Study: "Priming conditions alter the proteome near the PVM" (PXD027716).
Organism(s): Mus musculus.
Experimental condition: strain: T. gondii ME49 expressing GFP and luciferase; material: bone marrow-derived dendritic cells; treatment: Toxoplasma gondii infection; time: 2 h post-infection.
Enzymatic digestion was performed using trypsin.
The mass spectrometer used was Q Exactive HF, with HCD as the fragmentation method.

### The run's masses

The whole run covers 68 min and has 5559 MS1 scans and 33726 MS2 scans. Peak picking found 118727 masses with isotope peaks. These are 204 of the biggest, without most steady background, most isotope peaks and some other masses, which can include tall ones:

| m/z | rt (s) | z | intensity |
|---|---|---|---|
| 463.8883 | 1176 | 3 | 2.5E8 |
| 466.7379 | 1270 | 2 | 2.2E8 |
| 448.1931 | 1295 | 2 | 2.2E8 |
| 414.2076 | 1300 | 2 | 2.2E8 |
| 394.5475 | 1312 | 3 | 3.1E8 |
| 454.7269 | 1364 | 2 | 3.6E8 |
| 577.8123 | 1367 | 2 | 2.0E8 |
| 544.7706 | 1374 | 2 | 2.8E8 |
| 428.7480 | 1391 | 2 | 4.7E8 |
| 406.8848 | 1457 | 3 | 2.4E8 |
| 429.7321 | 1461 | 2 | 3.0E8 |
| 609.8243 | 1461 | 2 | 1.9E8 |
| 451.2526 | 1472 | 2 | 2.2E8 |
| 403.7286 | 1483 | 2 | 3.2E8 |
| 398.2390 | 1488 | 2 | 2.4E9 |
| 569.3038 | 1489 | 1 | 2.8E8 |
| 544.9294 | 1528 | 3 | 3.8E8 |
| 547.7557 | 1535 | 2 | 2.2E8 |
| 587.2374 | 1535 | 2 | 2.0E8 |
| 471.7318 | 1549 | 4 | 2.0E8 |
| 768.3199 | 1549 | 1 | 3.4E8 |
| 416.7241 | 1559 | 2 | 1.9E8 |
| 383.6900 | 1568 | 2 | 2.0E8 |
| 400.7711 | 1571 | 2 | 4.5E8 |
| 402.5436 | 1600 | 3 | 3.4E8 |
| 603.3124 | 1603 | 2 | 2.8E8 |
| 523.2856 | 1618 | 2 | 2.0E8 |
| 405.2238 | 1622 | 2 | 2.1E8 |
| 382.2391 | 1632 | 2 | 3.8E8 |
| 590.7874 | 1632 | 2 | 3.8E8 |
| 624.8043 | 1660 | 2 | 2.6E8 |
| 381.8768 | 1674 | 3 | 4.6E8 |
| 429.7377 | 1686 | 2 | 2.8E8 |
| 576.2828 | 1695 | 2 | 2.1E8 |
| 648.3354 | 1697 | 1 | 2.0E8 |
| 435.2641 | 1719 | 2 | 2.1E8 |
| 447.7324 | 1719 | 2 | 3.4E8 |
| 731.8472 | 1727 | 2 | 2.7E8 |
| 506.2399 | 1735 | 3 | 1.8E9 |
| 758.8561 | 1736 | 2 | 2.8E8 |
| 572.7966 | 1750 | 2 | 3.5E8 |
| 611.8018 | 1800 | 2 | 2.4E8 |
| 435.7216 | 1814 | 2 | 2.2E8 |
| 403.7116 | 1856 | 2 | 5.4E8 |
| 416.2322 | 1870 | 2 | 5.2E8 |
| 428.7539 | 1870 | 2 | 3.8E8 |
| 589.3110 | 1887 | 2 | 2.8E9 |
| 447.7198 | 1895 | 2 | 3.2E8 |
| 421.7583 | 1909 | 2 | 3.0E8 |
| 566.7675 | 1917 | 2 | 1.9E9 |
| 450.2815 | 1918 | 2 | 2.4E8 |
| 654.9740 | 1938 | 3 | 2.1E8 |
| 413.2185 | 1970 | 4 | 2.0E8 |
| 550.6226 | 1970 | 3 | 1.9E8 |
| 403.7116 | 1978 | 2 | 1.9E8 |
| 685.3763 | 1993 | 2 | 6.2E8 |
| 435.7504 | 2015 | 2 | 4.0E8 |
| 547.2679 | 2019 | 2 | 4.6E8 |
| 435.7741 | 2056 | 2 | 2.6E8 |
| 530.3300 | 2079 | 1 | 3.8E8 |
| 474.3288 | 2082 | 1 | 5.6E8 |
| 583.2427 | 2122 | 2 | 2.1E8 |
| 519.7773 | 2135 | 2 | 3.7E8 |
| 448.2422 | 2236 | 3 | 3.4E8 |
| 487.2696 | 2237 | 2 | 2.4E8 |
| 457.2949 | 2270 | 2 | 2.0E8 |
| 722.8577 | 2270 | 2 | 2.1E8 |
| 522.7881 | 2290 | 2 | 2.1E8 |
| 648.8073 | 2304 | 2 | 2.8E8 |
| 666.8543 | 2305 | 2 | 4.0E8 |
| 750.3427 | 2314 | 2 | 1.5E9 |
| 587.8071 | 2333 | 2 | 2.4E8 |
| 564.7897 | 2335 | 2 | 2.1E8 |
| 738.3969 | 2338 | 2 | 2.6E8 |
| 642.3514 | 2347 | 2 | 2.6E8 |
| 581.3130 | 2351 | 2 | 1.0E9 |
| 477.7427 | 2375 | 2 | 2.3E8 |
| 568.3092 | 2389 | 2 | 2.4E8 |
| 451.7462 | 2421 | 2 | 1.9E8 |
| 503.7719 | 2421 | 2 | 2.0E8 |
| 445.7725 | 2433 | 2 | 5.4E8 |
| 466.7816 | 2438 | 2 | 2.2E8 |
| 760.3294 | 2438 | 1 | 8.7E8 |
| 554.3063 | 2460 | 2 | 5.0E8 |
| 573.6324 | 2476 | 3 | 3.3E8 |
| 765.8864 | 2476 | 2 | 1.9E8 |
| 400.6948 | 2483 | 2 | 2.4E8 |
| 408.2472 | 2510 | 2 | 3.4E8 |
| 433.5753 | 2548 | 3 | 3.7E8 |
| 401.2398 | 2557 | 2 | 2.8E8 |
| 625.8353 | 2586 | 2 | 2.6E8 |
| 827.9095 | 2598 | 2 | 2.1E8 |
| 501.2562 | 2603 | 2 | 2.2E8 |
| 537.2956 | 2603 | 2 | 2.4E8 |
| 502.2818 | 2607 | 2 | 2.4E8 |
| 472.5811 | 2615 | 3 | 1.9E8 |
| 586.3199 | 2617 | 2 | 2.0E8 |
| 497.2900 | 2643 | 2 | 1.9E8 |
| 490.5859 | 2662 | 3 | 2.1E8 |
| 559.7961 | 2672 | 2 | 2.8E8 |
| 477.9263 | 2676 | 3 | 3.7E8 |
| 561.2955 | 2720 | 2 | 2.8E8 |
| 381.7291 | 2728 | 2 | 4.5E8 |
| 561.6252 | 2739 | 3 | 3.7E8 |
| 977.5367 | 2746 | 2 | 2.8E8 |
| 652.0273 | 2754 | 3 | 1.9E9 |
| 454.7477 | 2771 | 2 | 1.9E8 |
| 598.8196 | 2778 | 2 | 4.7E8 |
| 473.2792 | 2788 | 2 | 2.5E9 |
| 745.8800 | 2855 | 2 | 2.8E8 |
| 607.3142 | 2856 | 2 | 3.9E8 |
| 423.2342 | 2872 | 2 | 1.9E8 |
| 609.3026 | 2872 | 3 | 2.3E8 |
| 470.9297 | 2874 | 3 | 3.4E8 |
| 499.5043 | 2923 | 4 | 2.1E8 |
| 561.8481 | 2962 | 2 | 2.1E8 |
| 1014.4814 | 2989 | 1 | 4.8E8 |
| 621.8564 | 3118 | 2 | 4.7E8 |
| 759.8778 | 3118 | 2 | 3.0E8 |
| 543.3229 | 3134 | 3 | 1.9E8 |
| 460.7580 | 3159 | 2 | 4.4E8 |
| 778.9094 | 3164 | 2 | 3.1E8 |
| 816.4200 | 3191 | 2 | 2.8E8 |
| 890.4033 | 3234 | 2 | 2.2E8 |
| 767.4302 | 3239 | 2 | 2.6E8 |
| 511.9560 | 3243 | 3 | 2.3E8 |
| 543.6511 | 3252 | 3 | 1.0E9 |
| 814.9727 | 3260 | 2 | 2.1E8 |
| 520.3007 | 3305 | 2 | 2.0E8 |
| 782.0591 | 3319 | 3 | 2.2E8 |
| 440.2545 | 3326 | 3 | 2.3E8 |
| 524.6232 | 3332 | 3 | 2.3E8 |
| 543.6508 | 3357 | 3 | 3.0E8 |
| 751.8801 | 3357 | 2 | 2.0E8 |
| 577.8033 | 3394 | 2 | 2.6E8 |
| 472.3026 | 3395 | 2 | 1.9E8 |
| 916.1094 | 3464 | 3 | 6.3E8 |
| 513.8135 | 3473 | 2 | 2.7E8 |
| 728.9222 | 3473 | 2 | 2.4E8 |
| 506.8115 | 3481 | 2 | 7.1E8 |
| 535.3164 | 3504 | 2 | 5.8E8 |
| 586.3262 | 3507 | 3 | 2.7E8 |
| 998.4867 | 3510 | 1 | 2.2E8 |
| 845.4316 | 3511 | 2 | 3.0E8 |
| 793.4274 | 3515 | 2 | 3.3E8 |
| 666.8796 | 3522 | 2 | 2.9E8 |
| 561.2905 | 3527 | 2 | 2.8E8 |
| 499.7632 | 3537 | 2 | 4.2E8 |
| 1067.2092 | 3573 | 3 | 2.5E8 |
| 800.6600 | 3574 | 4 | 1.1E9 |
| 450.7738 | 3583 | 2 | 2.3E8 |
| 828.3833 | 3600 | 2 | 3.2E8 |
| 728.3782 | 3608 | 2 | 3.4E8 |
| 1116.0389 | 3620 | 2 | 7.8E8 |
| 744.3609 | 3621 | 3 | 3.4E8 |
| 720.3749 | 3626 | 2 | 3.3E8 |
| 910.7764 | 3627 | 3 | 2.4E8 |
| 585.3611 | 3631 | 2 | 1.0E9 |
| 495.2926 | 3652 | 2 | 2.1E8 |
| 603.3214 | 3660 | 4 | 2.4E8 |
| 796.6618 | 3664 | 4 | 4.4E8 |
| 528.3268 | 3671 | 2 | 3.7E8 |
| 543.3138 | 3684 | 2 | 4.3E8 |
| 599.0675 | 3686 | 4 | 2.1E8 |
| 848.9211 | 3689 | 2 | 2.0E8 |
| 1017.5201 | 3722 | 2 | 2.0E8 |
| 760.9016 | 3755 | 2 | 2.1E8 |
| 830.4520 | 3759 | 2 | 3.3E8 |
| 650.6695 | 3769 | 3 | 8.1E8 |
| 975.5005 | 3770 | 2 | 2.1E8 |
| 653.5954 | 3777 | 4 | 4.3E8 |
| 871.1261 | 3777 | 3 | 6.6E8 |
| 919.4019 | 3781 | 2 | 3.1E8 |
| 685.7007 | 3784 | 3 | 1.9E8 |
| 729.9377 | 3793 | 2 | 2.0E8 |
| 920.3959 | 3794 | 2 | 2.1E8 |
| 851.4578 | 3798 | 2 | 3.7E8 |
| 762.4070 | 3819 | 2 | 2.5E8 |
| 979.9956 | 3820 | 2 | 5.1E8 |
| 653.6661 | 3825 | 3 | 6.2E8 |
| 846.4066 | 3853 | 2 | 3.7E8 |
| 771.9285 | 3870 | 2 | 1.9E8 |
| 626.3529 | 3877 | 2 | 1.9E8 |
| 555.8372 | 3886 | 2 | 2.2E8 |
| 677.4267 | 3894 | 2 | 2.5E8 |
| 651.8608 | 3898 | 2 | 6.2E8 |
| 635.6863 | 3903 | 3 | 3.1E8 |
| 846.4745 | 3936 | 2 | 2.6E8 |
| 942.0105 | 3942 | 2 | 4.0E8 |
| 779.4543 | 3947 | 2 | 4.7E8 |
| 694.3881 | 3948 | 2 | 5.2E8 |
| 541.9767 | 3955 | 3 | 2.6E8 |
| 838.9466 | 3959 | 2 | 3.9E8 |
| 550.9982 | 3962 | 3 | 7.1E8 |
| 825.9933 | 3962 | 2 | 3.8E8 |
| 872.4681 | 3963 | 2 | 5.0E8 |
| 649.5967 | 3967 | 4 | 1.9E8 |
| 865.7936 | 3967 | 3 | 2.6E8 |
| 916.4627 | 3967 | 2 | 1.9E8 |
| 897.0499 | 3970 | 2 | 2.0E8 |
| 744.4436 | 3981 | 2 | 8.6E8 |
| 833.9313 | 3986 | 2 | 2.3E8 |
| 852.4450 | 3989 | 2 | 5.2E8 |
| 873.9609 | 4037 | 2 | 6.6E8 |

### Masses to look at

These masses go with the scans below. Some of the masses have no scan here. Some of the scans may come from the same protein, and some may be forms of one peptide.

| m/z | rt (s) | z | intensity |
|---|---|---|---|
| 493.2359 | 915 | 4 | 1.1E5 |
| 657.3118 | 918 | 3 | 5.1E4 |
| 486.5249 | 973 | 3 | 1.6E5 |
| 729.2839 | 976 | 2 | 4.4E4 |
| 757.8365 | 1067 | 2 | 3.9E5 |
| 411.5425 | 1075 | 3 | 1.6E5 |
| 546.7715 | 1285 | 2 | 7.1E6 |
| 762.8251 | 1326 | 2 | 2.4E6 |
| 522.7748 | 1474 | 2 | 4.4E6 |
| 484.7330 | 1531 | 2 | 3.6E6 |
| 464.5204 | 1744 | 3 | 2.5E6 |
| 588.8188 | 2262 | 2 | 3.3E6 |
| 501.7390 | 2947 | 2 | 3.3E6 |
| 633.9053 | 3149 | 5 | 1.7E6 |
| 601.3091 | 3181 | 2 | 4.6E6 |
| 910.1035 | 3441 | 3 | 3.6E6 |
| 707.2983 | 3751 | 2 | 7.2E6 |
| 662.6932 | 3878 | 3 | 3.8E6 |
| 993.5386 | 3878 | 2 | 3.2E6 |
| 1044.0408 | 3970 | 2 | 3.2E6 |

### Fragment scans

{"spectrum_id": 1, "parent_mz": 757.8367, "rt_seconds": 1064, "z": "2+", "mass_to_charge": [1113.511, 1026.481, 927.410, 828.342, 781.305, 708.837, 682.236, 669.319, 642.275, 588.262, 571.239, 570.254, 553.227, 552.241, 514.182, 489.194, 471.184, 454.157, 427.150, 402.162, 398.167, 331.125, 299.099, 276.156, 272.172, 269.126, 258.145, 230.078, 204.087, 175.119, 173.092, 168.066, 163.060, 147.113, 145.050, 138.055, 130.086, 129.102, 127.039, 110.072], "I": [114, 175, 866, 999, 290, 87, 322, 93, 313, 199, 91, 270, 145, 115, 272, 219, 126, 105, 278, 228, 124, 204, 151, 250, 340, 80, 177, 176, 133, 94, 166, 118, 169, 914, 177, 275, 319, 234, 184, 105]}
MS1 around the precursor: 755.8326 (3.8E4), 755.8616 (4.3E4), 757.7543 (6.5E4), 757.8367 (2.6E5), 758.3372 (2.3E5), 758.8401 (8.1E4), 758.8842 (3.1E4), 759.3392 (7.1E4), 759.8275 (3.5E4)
Best match: ATNDSVVADKSC[+47.9847]EK [0.90]
Source protein: Proteasome subunit beta type-10 (Psmb10, O35955)
Assignments: y1 at 147.113, y2 at 276.156, y3 at 427.150, y4 at 514.182, y5 at 642.275, y7 at 828.342, y8 at 927.410, y9 at 1026.481, y10 at 1113.511, b2 at 173.092, b4 at 402.162, b5 at 489.194, b6 at 588.262, y1-18 at 129.102, y1-17 at 130.086, y2-18 at 258.145, b3-18 at 269.126, b5-18 at 471.184, b6-18 at 570.254, b6-17 at 571.239, b7-18 at 669.319, internal-ND at 230.078, internal-TND at 331.125

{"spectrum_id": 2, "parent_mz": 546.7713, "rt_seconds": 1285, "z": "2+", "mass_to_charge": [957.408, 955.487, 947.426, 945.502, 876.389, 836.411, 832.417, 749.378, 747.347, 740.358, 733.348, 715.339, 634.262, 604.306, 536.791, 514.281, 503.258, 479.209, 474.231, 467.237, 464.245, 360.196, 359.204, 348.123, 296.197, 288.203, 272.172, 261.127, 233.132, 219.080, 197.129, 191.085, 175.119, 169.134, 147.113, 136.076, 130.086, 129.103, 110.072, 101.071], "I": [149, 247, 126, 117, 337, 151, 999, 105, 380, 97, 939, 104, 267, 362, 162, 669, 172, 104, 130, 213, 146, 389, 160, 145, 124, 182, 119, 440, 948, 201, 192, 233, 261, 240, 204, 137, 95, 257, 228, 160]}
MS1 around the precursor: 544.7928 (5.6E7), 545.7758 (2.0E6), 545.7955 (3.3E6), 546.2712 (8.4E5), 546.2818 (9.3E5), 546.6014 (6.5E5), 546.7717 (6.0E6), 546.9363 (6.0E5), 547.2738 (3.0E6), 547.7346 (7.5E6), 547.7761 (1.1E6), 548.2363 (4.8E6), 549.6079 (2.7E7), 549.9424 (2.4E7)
Best match: M[+15.9949]LVETAQER [0.99]
Source protein: Presenilin-1 (Psen1, P49769) (or a close relative)
Assignments: y1 at 175.119, y4 at 503.258, y5 at 604.306, y6 at 733.348, y7 at 832.417, y8 at 945.502, b2 at 261.127, b3 at 360.196, y6-18 at 715.339, y8-18^2 at 464.245, b2-64 at 197.129, b3-64 at 296.197, a2 at 233.132, imm(Q) at 101.071
Probably co-isolated: M[+15.9949]AELC[+57.0215]DSPR/2 at m/z 547.73, with b2 at 219.080, y2 at 272.172, b3 at 348.123, y3 at 359.204, y4 at 474.231, y5 at 634.262, y6 at 747.347, y7 at 876.389, y8 at 947.426

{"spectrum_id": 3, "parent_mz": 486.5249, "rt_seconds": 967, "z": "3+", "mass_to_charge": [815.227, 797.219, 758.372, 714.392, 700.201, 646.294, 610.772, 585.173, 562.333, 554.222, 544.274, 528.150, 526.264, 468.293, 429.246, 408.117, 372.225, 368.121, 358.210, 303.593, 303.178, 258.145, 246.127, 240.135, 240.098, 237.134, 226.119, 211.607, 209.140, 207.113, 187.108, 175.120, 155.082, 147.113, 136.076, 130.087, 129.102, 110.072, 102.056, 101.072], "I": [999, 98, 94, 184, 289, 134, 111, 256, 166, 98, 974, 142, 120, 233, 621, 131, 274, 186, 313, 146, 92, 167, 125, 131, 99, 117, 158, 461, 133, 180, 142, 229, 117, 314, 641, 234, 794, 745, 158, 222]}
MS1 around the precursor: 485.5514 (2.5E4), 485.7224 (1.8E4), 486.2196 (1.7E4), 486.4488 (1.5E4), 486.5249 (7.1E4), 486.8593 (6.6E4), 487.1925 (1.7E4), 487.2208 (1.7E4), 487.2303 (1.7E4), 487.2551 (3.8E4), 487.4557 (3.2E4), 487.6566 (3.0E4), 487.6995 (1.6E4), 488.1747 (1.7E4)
Best match: DDHC[+57.0215]GDDVDGPQK [0.99]
Source protein: Phospholipid-transporting ATPase IH (Atp11a, P98197)
Assignments: y1 at 147.113, y3 at 372.225, y4 at 429.246, y5 at 544.274, y7 at 758.372, b3 at 368.121, b4 at 528.150, b5 at 585.173, b6 at 700.201, b7 at 815.227, b7^2 at 408.117, y1-18 at 129.102, y1-17 at 130.087, y2-17 at 258.145, y5-18 at 526.264, b7-18 at 797.219, internal-GP at 155.082, internal-PQ at 226.119, imm(Q) at 101.072, imm(H) at 110.072

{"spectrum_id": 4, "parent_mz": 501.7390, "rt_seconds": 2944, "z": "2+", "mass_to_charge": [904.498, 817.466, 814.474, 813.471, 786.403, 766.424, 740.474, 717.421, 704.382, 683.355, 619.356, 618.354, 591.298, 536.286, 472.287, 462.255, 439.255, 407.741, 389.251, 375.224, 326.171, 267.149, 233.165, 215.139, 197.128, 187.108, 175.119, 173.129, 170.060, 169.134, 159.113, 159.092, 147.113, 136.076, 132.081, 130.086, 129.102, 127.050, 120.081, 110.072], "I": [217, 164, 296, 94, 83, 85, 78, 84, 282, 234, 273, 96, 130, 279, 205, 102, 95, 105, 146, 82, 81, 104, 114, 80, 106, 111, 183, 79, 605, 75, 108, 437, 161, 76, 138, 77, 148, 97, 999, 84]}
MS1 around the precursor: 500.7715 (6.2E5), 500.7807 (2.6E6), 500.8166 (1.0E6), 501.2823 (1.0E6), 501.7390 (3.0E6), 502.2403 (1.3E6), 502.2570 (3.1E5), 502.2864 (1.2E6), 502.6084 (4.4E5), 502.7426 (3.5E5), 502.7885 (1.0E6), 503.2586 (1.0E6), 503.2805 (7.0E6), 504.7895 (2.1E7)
Best match: GDFFM[+15.9949]TLR [0.99]
Source protein: Vacuolar protein sorting-associated protein 16 homolog (Vps16, Q920Q4)
Assignments: y1 at 175.119, y3 at 389.251, y4 at 536.286, y5 at 683.355, y4-64 at 472.287, y5-64 at 619.356, y6-64 at 766.424, imm(F) at 120.081
Probably co-isolated: VSILESLDK/2 at m/z 502.29, with y1 at 147.113, b2 at 187.108, y3 at 375.224, y4 at 462.255, y5 at 591.298, y6 at 704.382, y7 at 817.466, y8 at 904.498

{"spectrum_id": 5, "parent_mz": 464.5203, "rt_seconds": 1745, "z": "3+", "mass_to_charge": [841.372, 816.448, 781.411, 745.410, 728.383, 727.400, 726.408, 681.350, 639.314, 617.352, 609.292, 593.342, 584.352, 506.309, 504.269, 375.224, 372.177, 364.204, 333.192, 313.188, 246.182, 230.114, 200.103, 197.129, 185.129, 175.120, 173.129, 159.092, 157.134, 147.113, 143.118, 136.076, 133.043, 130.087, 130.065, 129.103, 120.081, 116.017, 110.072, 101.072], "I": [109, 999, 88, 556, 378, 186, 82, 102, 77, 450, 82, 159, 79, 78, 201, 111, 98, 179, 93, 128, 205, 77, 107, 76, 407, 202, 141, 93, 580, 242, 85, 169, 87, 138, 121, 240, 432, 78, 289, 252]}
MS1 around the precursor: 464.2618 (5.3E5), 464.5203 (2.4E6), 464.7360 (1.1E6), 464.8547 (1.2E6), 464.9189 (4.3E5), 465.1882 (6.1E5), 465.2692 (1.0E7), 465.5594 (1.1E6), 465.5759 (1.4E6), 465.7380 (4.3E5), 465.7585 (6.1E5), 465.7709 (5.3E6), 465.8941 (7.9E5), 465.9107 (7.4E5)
Best match: M[+15.9949]WGC[+57.0215]C[+57.0215]PNHWK [0.90]
Source protein: C-type lectin domain family 6 member A (Clec6a, Q9JKF4)
Assignments: y1 at 147.113, y2 at 333.192, y5 at 681.350, y6 at 841.372, y1-18 at 129.103, y1-17 at 130.087, imm(H) at 110.072, imm(C(cam)) at 133.043, imm(W) at 159.092
Probably co-isolated: IAQLEEVK/2 at m/z 465.27, with b2 at 185.129, y2 at 246.182, b3 at 313.188, y3 at 375.224, y4 at 504.269, y5 at 617.352, y6 at 745.410, y7 at 816.448

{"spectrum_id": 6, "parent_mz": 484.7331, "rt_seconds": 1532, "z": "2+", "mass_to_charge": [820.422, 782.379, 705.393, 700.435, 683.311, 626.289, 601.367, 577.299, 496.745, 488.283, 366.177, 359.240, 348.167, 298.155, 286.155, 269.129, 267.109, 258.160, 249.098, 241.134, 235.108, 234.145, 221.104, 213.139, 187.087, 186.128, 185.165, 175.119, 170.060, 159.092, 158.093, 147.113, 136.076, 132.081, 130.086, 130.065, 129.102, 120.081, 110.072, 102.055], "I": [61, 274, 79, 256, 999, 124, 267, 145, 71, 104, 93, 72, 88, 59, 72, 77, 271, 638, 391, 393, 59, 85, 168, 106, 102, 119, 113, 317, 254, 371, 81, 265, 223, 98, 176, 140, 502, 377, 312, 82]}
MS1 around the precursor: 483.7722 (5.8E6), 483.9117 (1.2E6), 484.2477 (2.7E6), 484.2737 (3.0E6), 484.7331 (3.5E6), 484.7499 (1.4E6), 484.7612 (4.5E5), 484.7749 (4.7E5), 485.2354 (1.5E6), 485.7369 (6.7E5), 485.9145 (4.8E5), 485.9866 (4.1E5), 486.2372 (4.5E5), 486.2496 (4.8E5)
Best match: WVGSSNYR [0.99]
Source protein: Isoform 2 of CLIP-associating protein 2 (Clasp2, Q8BRT1-5) (or a close relative)
Assignments: y1 at 175.119, y5 at 626.289, y6 at 683.311, y7 at 782.379, b2 at 286.155, y1-17 at 158.093, a2 at 258.160, imm(Y) at 136.076, imm(W) at 159.092
Probably co-isolated: EHVIEALR/2 at m/z 483.77, with b2 at 267.109, y3 at 359.240, b3 at 366.177, y4 at 488.283, y5 at 601.367, y6 at 700.435

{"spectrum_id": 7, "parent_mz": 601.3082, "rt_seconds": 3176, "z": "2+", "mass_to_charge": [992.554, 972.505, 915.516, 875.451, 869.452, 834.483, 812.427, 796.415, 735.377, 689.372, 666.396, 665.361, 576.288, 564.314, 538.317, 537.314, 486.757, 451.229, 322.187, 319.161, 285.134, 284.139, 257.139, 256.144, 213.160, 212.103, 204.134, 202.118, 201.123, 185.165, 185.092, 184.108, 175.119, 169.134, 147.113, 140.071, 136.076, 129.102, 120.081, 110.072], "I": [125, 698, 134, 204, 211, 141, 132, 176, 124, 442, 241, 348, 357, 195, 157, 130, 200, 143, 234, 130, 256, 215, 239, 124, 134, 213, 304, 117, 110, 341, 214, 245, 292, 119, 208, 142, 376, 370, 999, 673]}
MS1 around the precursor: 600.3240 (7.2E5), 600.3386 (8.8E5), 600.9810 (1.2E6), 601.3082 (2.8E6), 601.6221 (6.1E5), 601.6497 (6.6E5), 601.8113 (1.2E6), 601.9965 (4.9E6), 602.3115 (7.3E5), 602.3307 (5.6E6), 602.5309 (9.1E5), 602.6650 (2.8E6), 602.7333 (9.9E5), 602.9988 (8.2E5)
Best match: QTPWLWNTR [0.99]
Source protein: Ceramide synthase 6 (Cers6, Q8C172)
Assignments: y1 at 175.119, y4 at 576.288, y5 at 689.372, y6 at 875.451, y7 at 972.505, y7^2 at 486.757, b2-18 at 212.103, a2 at 202.118
Probably co-isolated: LVARPEPATGFTLEFR/3 at m/z 602.00, with b2 at 213.160, y2 at 322.187, y3 at 451.229, y4 at 564.314, y5 at 665.361, b6 at 666.396, y6 at 812.427, b8 at 834.483, y7 at 869.452, b10 at 992.554

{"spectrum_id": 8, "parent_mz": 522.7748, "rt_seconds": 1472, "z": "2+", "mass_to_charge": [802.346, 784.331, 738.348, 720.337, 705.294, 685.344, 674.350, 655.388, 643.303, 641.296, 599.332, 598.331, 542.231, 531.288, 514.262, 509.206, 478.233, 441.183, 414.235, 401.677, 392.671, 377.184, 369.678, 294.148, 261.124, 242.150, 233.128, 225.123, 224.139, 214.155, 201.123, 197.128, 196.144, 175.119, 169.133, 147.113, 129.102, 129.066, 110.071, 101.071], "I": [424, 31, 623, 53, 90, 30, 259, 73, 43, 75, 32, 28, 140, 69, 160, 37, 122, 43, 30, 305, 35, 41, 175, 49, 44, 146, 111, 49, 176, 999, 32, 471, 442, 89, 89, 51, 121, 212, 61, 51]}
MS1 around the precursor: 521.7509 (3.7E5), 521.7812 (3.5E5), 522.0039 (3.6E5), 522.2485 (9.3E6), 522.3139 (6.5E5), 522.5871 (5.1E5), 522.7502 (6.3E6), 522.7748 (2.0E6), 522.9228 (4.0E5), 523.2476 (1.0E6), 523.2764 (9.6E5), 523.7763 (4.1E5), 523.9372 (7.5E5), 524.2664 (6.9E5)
Best match: RLEDELGGR [0.90]
Source protein: Vacuolar protein sorting-associated protein 16 homolog (Vps16, Q920Q4)
Assignments: y1 at 175.119, y5 at 531.288, b4 at 514.262, b5 at 643.303
Probably co-isolated: QIPYTM[+15.9949]M[+15.9949]K/2 at m/z 522.25, with y1 at 147.113, b2 at 242.150, y2 at 294.148, y3 at 441.183, y4 at 542.231, y5 at 705.294, y6 at 802.346

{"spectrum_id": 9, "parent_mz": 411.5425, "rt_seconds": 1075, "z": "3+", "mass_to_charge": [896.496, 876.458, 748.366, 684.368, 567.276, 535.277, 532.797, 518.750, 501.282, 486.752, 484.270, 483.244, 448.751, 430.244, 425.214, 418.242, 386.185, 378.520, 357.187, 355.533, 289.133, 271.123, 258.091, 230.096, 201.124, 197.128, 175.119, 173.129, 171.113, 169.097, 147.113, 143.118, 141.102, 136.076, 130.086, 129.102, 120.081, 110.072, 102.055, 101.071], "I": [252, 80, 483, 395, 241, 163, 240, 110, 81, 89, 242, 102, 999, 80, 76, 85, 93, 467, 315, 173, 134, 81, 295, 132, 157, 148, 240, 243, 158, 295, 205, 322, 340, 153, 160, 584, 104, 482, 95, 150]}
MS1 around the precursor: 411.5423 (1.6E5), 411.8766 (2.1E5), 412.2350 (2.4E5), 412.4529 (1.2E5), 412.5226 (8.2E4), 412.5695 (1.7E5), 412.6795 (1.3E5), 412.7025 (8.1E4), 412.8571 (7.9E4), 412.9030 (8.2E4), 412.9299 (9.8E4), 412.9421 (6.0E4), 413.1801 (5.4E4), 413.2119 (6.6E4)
Best match: VPC[+57.0215]KPETVM[+15.9949]R [0.90]
Source protein: Serine beta-lactamase-like protein LACTB, mitochondrial (Lactb, Q9EP89)
Assignments: y1 at 175.119, y6 at 748.366, y7 at 876.458, y8^2 at 518.750, y9^2 at 567.276, y9^3 at 378.520, b2 at 197.128, y6-64 at 684.368, y8-64^2 at 486.752, y9-64^2 at 535.277, imm(E) at 102.055

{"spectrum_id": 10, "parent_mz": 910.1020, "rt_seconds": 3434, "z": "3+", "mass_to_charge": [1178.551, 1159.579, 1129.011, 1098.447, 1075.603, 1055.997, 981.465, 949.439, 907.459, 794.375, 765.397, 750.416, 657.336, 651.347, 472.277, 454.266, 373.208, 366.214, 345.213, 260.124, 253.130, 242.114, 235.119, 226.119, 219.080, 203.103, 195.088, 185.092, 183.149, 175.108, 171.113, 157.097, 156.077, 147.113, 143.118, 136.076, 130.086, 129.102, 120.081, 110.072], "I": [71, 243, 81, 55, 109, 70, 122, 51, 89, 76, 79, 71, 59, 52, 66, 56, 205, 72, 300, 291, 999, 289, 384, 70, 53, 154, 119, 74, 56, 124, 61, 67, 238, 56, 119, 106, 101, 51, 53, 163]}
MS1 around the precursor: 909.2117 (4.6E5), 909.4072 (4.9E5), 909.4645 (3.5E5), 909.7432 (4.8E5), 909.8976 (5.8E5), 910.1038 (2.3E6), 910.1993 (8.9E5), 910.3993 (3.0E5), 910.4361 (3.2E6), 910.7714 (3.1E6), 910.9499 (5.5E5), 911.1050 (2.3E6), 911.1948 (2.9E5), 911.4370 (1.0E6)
Best match: no peptide assigned

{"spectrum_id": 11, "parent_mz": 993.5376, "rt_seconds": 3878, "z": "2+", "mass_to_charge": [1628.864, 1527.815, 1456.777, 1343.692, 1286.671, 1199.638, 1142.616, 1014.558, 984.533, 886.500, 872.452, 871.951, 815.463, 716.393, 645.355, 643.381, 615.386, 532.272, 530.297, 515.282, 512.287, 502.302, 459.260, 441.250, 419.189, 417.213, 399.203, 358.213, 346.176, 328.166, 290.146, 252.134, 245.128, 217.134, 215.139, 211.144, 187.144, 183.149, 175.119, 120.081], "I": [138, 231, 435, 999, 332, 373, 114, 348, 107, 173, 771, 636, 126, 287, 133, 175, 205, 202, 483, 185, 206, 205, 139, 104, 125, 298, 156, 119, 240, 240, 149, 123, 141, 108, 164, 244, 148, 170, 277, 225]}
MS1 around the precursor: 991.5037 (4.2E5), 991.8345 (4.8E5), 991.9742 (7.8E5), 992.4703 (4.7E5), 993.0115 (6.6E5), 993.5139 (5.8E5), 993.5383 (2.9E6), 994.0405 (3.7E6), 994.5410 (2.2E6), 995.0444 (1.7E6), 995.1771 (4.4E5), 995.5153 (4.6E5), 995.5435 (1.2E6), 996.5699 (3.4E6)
Best match: LPFTALGSGQGAAVALLEDR [0.99]
Source protein: Proteasome subunit beta type-10 (Psmb10, O35955)
Assignments: y1 at 175.119, y2 at 290.146, y3 at 419.189, y4 at 532.272, y5 at 645.355, y6 at 716.393, y7 at 815.463, y8 at 886.500, y10 at 1014.558, y11 at 1142.616, y12 at 1199.638, y13 at 1286.671, y14 at 1343.692, y15 at 1456.777, y16 at 1527.815, y17 at 1628.864, b2 at 211.144, b3 at 358.213, b4 at 459.260, b5 at 530.297, b6 at 643.381, b4-18 at 441.250, b5-18 at 512.287, a2 at 183.149, a5 at 502.302, a6 at 615.386, parent-18^2 at 984.533, internal-PF-28 at 217.134, internal-PF at 245.128, internal-PFT-18 at 328.166, internal-PFT at 346.176, internal-PFTA at 417.213, imm(F) at 120.081

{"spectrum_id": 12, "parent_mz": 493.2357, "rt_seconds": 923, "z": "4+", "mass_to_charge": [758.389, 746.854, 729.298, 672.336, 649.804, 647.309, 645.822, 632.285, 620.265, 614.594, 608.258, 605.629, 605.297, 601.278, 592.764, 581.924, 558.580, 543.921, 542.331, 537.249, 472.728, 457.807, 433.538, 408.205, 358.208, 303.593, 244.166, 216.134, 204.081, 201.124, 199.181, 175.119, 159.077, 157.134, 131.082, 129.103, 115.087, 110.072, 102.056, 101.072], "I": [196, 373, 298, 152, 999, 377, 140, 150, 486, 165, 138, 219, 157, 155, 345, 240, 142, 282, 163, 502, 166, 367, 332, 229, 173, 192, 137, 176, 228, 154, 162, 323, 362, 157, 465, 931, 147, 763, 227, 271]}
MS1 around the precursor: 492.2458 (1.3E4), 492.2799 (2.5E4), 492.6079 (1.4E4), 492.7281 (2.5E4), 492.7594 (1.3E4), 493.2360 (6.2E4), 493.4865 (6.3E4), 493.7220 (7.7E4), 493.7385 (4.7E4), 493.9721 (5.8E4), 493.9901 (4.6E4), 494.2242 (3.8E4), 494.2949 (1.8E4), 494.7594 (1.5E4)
Best match: AKSEQQPQEEEEPERR [0.90]
Source protein: RalA-binding protein 1 (Ralbp1, Q62172)
Assignments: y1 at 175.119, y6^2 at 408.205, y7^2 at 472.728, y8^2 at 537.249, y9^2 at 601.278, y10^2 at 649.804, y10^3 at 433.538, b6 at 672.336, y9-17^2 at 592.764, imm(Q) at 101.072, imm(E) at 102.056

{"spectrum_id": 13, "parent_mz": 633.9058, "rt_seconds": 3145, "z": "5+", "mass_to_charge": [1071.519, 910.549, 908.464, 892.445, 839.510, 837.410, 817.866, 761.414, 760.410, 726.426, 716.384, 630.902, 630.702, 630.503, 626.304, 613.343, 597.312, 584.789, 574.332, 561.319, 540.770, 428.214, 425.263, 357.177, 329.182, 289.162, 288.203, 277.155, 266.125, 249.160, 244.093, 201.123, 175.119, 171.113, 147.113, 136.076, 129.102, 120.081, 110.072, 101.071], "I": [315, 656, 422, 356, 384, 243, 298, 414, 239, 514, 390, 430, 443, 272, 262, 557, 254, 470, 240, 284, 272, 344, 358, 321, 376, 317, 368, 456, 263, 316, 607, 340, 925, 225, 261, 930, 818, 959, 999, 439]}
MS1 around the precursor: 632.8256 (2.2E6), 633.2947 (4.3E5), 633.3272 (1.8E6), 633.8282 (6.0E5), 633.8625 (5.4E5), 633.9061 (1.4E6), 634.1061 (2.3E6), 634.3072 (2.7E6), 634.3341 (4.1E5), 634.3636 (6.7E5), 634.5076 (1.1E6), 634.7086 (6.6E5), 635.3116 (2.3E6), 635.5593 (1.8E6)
Best match: HQELDTLKDLYNQDDNHQELGSFHIR [0.90]
Source protein: Vacuolar protein sorting-associated protein 16 homolog (Vps16, Q920Q4)
Assignments: y1 at 175.119, y2 at 288.203, y3 at 425.263, y6 at 716.384, b2 at 266.125, b7 at 837.410, b9^2 at 540.770, b10^2 at 597.312, parent-17^5 at 630.503, internal-QELG at 428.214, imm(Q) at 101.071, imm(H) at 110.072, imm(F) at 120.081, imm(Y) at 136.076, parent-17^5+i at 630.702, parent-17^5+2i at 630.902

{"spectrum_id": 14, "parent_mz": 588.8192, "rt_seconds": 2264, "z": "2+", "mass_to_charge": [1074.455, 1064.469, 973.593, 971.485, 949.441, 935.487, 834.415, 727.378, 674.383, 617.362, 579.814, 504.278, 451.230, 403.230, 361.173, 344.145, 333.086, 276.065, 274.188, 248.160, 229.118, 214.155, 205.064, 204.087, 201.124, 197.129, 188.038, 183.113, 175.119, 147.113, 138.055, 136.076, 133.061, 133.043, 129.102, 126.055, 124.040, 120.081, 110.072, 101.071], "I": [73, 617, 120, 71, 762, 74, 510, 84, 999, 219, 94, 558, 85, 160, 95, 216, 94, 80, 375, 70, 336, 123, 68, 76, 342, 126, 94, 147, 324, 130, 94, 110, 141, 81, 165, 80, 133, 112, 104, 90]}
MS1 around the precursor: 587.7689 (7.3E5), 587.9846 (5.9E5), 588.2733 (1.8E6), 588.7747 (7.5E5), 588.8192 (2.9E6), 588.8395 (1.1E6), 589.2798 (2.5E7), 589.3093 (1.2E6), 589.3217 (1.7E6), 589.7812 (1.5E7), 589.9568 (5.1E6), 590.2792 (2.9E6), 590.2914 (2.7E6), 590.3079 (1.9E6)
Best match: QIQEM[+15.9949]LGLTK [0.90]
Source protein: Protein transport protein Sec23B (Sec23b, Q9D662)
Assignments: y1 at 147.113, y2 at 248.160, y8 at 935.487, y1-18 at 129.102, a1 at 101.071, a2 at 214.155, parent-18^2 at 579.814
Probably co-isolated: LDDC[+57.0215]GLTEVR/2 at m/z 589.28, with y1 at 175.119, b2 at 229.118, y2 at 274.188, b3 at 344.145, y3 at 403.230, y4 at 504.278, y5 at 617.362, y6 at 674.383, y7 at 834.415, y8 at 949.441, y9 at 1064.469

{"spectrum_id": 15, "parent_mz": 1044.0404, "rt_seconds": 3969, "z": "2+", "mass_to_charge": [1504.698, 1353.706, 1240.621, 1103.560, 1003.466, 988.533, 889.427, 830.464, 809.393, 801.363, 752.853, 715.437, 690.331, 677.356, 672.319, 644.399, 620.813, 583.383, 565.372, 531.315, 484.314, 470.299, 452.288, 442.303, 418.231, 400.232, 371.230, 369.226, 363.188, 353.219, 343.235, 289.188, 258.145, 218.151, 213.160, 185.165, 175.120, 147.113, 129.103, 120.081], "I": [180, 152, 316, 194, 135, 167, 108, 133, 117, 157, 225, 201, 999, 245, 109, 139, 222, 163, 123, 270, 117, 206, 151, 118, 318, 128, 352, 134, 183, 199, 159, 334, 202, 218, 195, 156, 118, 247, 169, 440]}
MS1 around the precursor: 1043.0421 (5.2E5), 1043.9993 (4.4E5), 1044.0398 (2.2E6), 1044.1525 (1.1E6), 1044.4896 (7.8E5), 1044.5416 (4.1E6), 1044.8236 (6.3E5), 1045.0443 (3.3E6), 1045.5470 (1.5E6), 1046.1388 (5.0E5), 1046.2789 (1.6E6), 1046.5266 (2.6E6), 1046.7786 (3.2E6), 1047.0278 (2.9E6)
Best match: VGTLVLC[+47.9847]LHDSADALLEAAK [0.90]
Source protein: Ceramide synthase 6 (Cers6, Q8C172)
Assignments: y1 at 147.113, y2 at 218.151, y3 at 289.188, y4 at 418.231, y5 at 531.315, y6 at 644.399, y7 at 715.437, y8 at 830.464, y10 at 988.533, y11 at 1103.560, y12 at 1240.621, y12^2 at 620.813, y13 at 1353.706, y13^2 at 677.356, y14 at 1504.698, y14^2 at 752.853, y15^2 at 809.393, b3 at 258.145, b4 at 371.230, b5 at 470.299, b6 at 583.383, b4-18 at 353.219, b5-18 at 452.288, b6-18 at 565.372, a2 at 129.103, a4 at 343.235, a5 at 442.303, internal-LV-28 at 185.165, internal-LV at 213.160

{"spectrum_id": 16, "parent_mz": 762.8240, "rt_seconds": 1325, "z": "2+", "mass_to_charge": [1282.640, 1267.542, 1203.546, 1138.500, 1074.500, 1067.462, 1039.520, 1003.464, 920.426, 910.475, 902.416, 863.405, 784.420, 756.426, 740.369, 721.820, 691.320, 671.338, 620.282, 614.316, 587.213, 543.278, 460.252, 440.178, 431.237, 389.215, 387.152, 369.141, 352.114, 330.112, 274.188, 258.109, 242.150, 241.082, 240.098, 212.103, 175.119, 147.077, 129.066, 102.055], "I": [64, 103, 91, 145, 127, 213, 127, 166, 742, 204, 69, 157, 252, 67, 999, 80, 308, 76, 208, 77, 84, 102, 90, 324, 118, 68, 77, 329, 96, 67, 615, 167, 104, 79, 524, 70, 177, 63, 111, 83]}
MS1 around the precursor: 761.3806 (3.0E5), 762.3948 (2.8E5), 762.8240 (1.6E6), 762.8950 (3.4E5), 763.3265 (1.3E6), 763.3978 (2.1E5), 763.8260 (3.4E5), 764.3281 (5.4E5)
Best match: EQEAM[+15.9949]GTAAC[+57.0215]ADVR [0.99]
Source protein: Vacuolar protein sorting-associated protein 52 homolog (Vps52, Q8C754)
Assignments: y1 at 175.119, y2 at 274.188, y3 at 389.215, y4 at 460.252, y5 at 620.282, y6 at 691.320, y8 at 863.405, y9 at 920.426, y10 at 1067.462, y11 at 1138.500, y12 at 1267.542, b2 at 258.109, b3 at 387.152, y9-18 at 902.416, y10-64 at 1003.464, y11-64 at 1074.500, y12-64 at 1203.546, b2-18 at 240.098, b2-17 at 241.082, b3-18 at 369.141, b4-18 at 440.178, b5-18 at 587.213, a1 at 102.055

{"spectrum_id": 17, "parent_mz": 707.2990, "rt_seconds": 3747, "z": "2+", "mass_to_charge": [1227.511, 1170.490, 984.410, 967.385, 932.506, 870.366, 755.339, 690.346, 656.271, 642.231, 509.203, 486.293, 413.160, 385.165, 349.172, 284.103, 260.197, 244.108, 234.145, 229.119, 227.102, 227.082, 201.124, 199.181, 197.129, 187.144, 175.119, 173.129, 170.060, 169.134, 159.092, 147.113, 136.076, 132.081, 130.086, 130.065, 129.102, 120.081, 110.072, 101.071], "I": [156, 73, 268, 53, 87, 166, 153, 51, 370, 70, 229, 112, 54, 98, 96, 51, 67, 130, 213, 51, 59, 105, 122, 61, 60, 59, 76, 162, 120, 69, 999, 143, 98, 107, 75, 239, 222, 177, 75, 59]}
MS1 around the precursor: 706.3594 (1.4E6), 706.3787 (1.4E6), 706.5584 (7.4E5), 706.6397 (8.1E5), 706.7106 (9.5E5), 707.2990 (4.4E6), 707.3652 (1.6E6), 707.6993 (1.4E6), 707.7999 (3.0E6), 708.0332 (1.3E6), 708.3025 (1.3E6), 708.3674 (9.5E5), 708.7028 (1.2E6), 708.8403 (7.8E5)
Best match: WGWNDVFC[+57.0215]DSK [0.99]
Source protein: C-type lectin domain family 6 member A (Clec6a, Q9JKF4)
Assignments: y1 at 147.113, y2 at 234.145, y3 at 349.172, y4 at 509.203, y5 at 656.271, y6 at 755.339, y7 at 870.366, y8 at 984.410, y9 at 1170.490, y10 at 1227.511, b2 at 244.108, y1-18 at 129.102, y1-17 at 130.086, y8-17 at 967.385, b5-17 at 642.231, imm(F) at 120.081, imm(W) at 159.092

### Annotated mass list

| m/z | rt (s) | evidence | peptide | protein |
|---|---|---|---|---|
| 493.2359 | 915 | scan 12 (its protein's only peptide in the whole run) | AKSEQQPQEEEEPERR | Ralbp1 (rests on one peptide) |
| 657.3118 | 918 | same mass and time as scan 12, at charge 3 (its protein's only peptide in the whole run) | AKSEQQPQEEEEPERR | Ralbp1 (rests on one peptide) |
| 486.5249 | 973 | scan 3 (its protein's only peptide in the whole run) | DDHC[+57.0215]GDDVDGPQK | Atp11a (rests on one peptide) |
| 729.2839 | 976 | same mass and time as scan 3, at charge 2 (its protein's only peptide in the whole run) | DDHC[+57.0215]GDDVDGPQK | Atp11a (rests on one peptide) |
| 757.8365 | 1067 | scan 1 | ATNDSVVADKSC[+47.9847]EK | Psmb10 |
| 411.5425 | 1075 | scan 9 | VPC[+57.0215]KPETVM[+15.9949]R | Lactb |
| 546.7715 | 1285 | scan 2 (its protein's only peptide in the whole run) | M[+15.9949]LVETAQER | Psen1 (or a close relative) (rests on one peptide) |
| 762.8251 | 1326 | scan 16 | EQEAM[+15.9949]GTAAC[+57.0215]ADVR | Vps52 |
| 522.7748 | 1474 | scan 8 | RLEDELGGR | Vps16 |
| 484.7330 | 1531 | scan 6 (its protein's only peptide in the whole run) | WVGSSNYR | Clasp2 (or a close relative) (rests on one peptide) |
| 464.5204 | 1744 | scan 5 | M[+15.9949]WGC[+57.0215]C[+57.0215]PNHWK | Clec6a |
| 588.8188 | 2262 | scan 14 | QIQEM[+15.9949]LGLTK | Sec23b |
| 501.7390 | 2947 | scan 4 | GDFFM[+15.9949]TLR | Vps16 |
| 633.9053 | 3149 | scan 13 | HQELDTLKDLYNQDDNHQELGSFHIR | Vps16 |
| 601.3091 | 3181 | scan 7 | QTPWLWNTR | Cers6 |
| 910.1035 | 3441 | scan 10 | no label | - |
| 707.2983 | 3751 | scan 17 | WGWNDVFC[+57.0215]DSK | Clec6a |
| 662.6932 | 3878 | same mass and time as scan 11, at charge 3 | LPFTALGSGQGAAVALLEDR | Psmb10 |
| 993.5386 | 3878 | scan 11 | LPFTALGSGQGAAVALLEDR | Psmb10 |
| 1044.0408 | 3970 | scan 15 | VGTLVLC[+47.9847]LHDSADALLEAAK | Cers6 |

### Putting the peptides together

- Scans 1 and 11: 2 peptides of Proteasome subunit beta type-10 (Psmb10, O35955). These scans cover residues 59-72 and 161-180 of its 273 residues.
- Scans 4, 8 and 13: 3 peptides of Vacuolar protein sorting-associated protein 16 homolog (Vps16, Q920Q4). These scans cover residues 588-595, 610-635 and 682-690 of its 839 residues.
- Scans 5 and 17: 2 peptides of C-type lectin domain family 6 member A (Clec6a, Q9JKF4). These scans cover residues 75-84 and 187-197 of its 209 residues.
- Scans 7 and 15: 2 peptides of Ceramide synthase 6 (Cers6, Q8C172). These scans cover residues 155-163 and 230-249 of its 384 residues.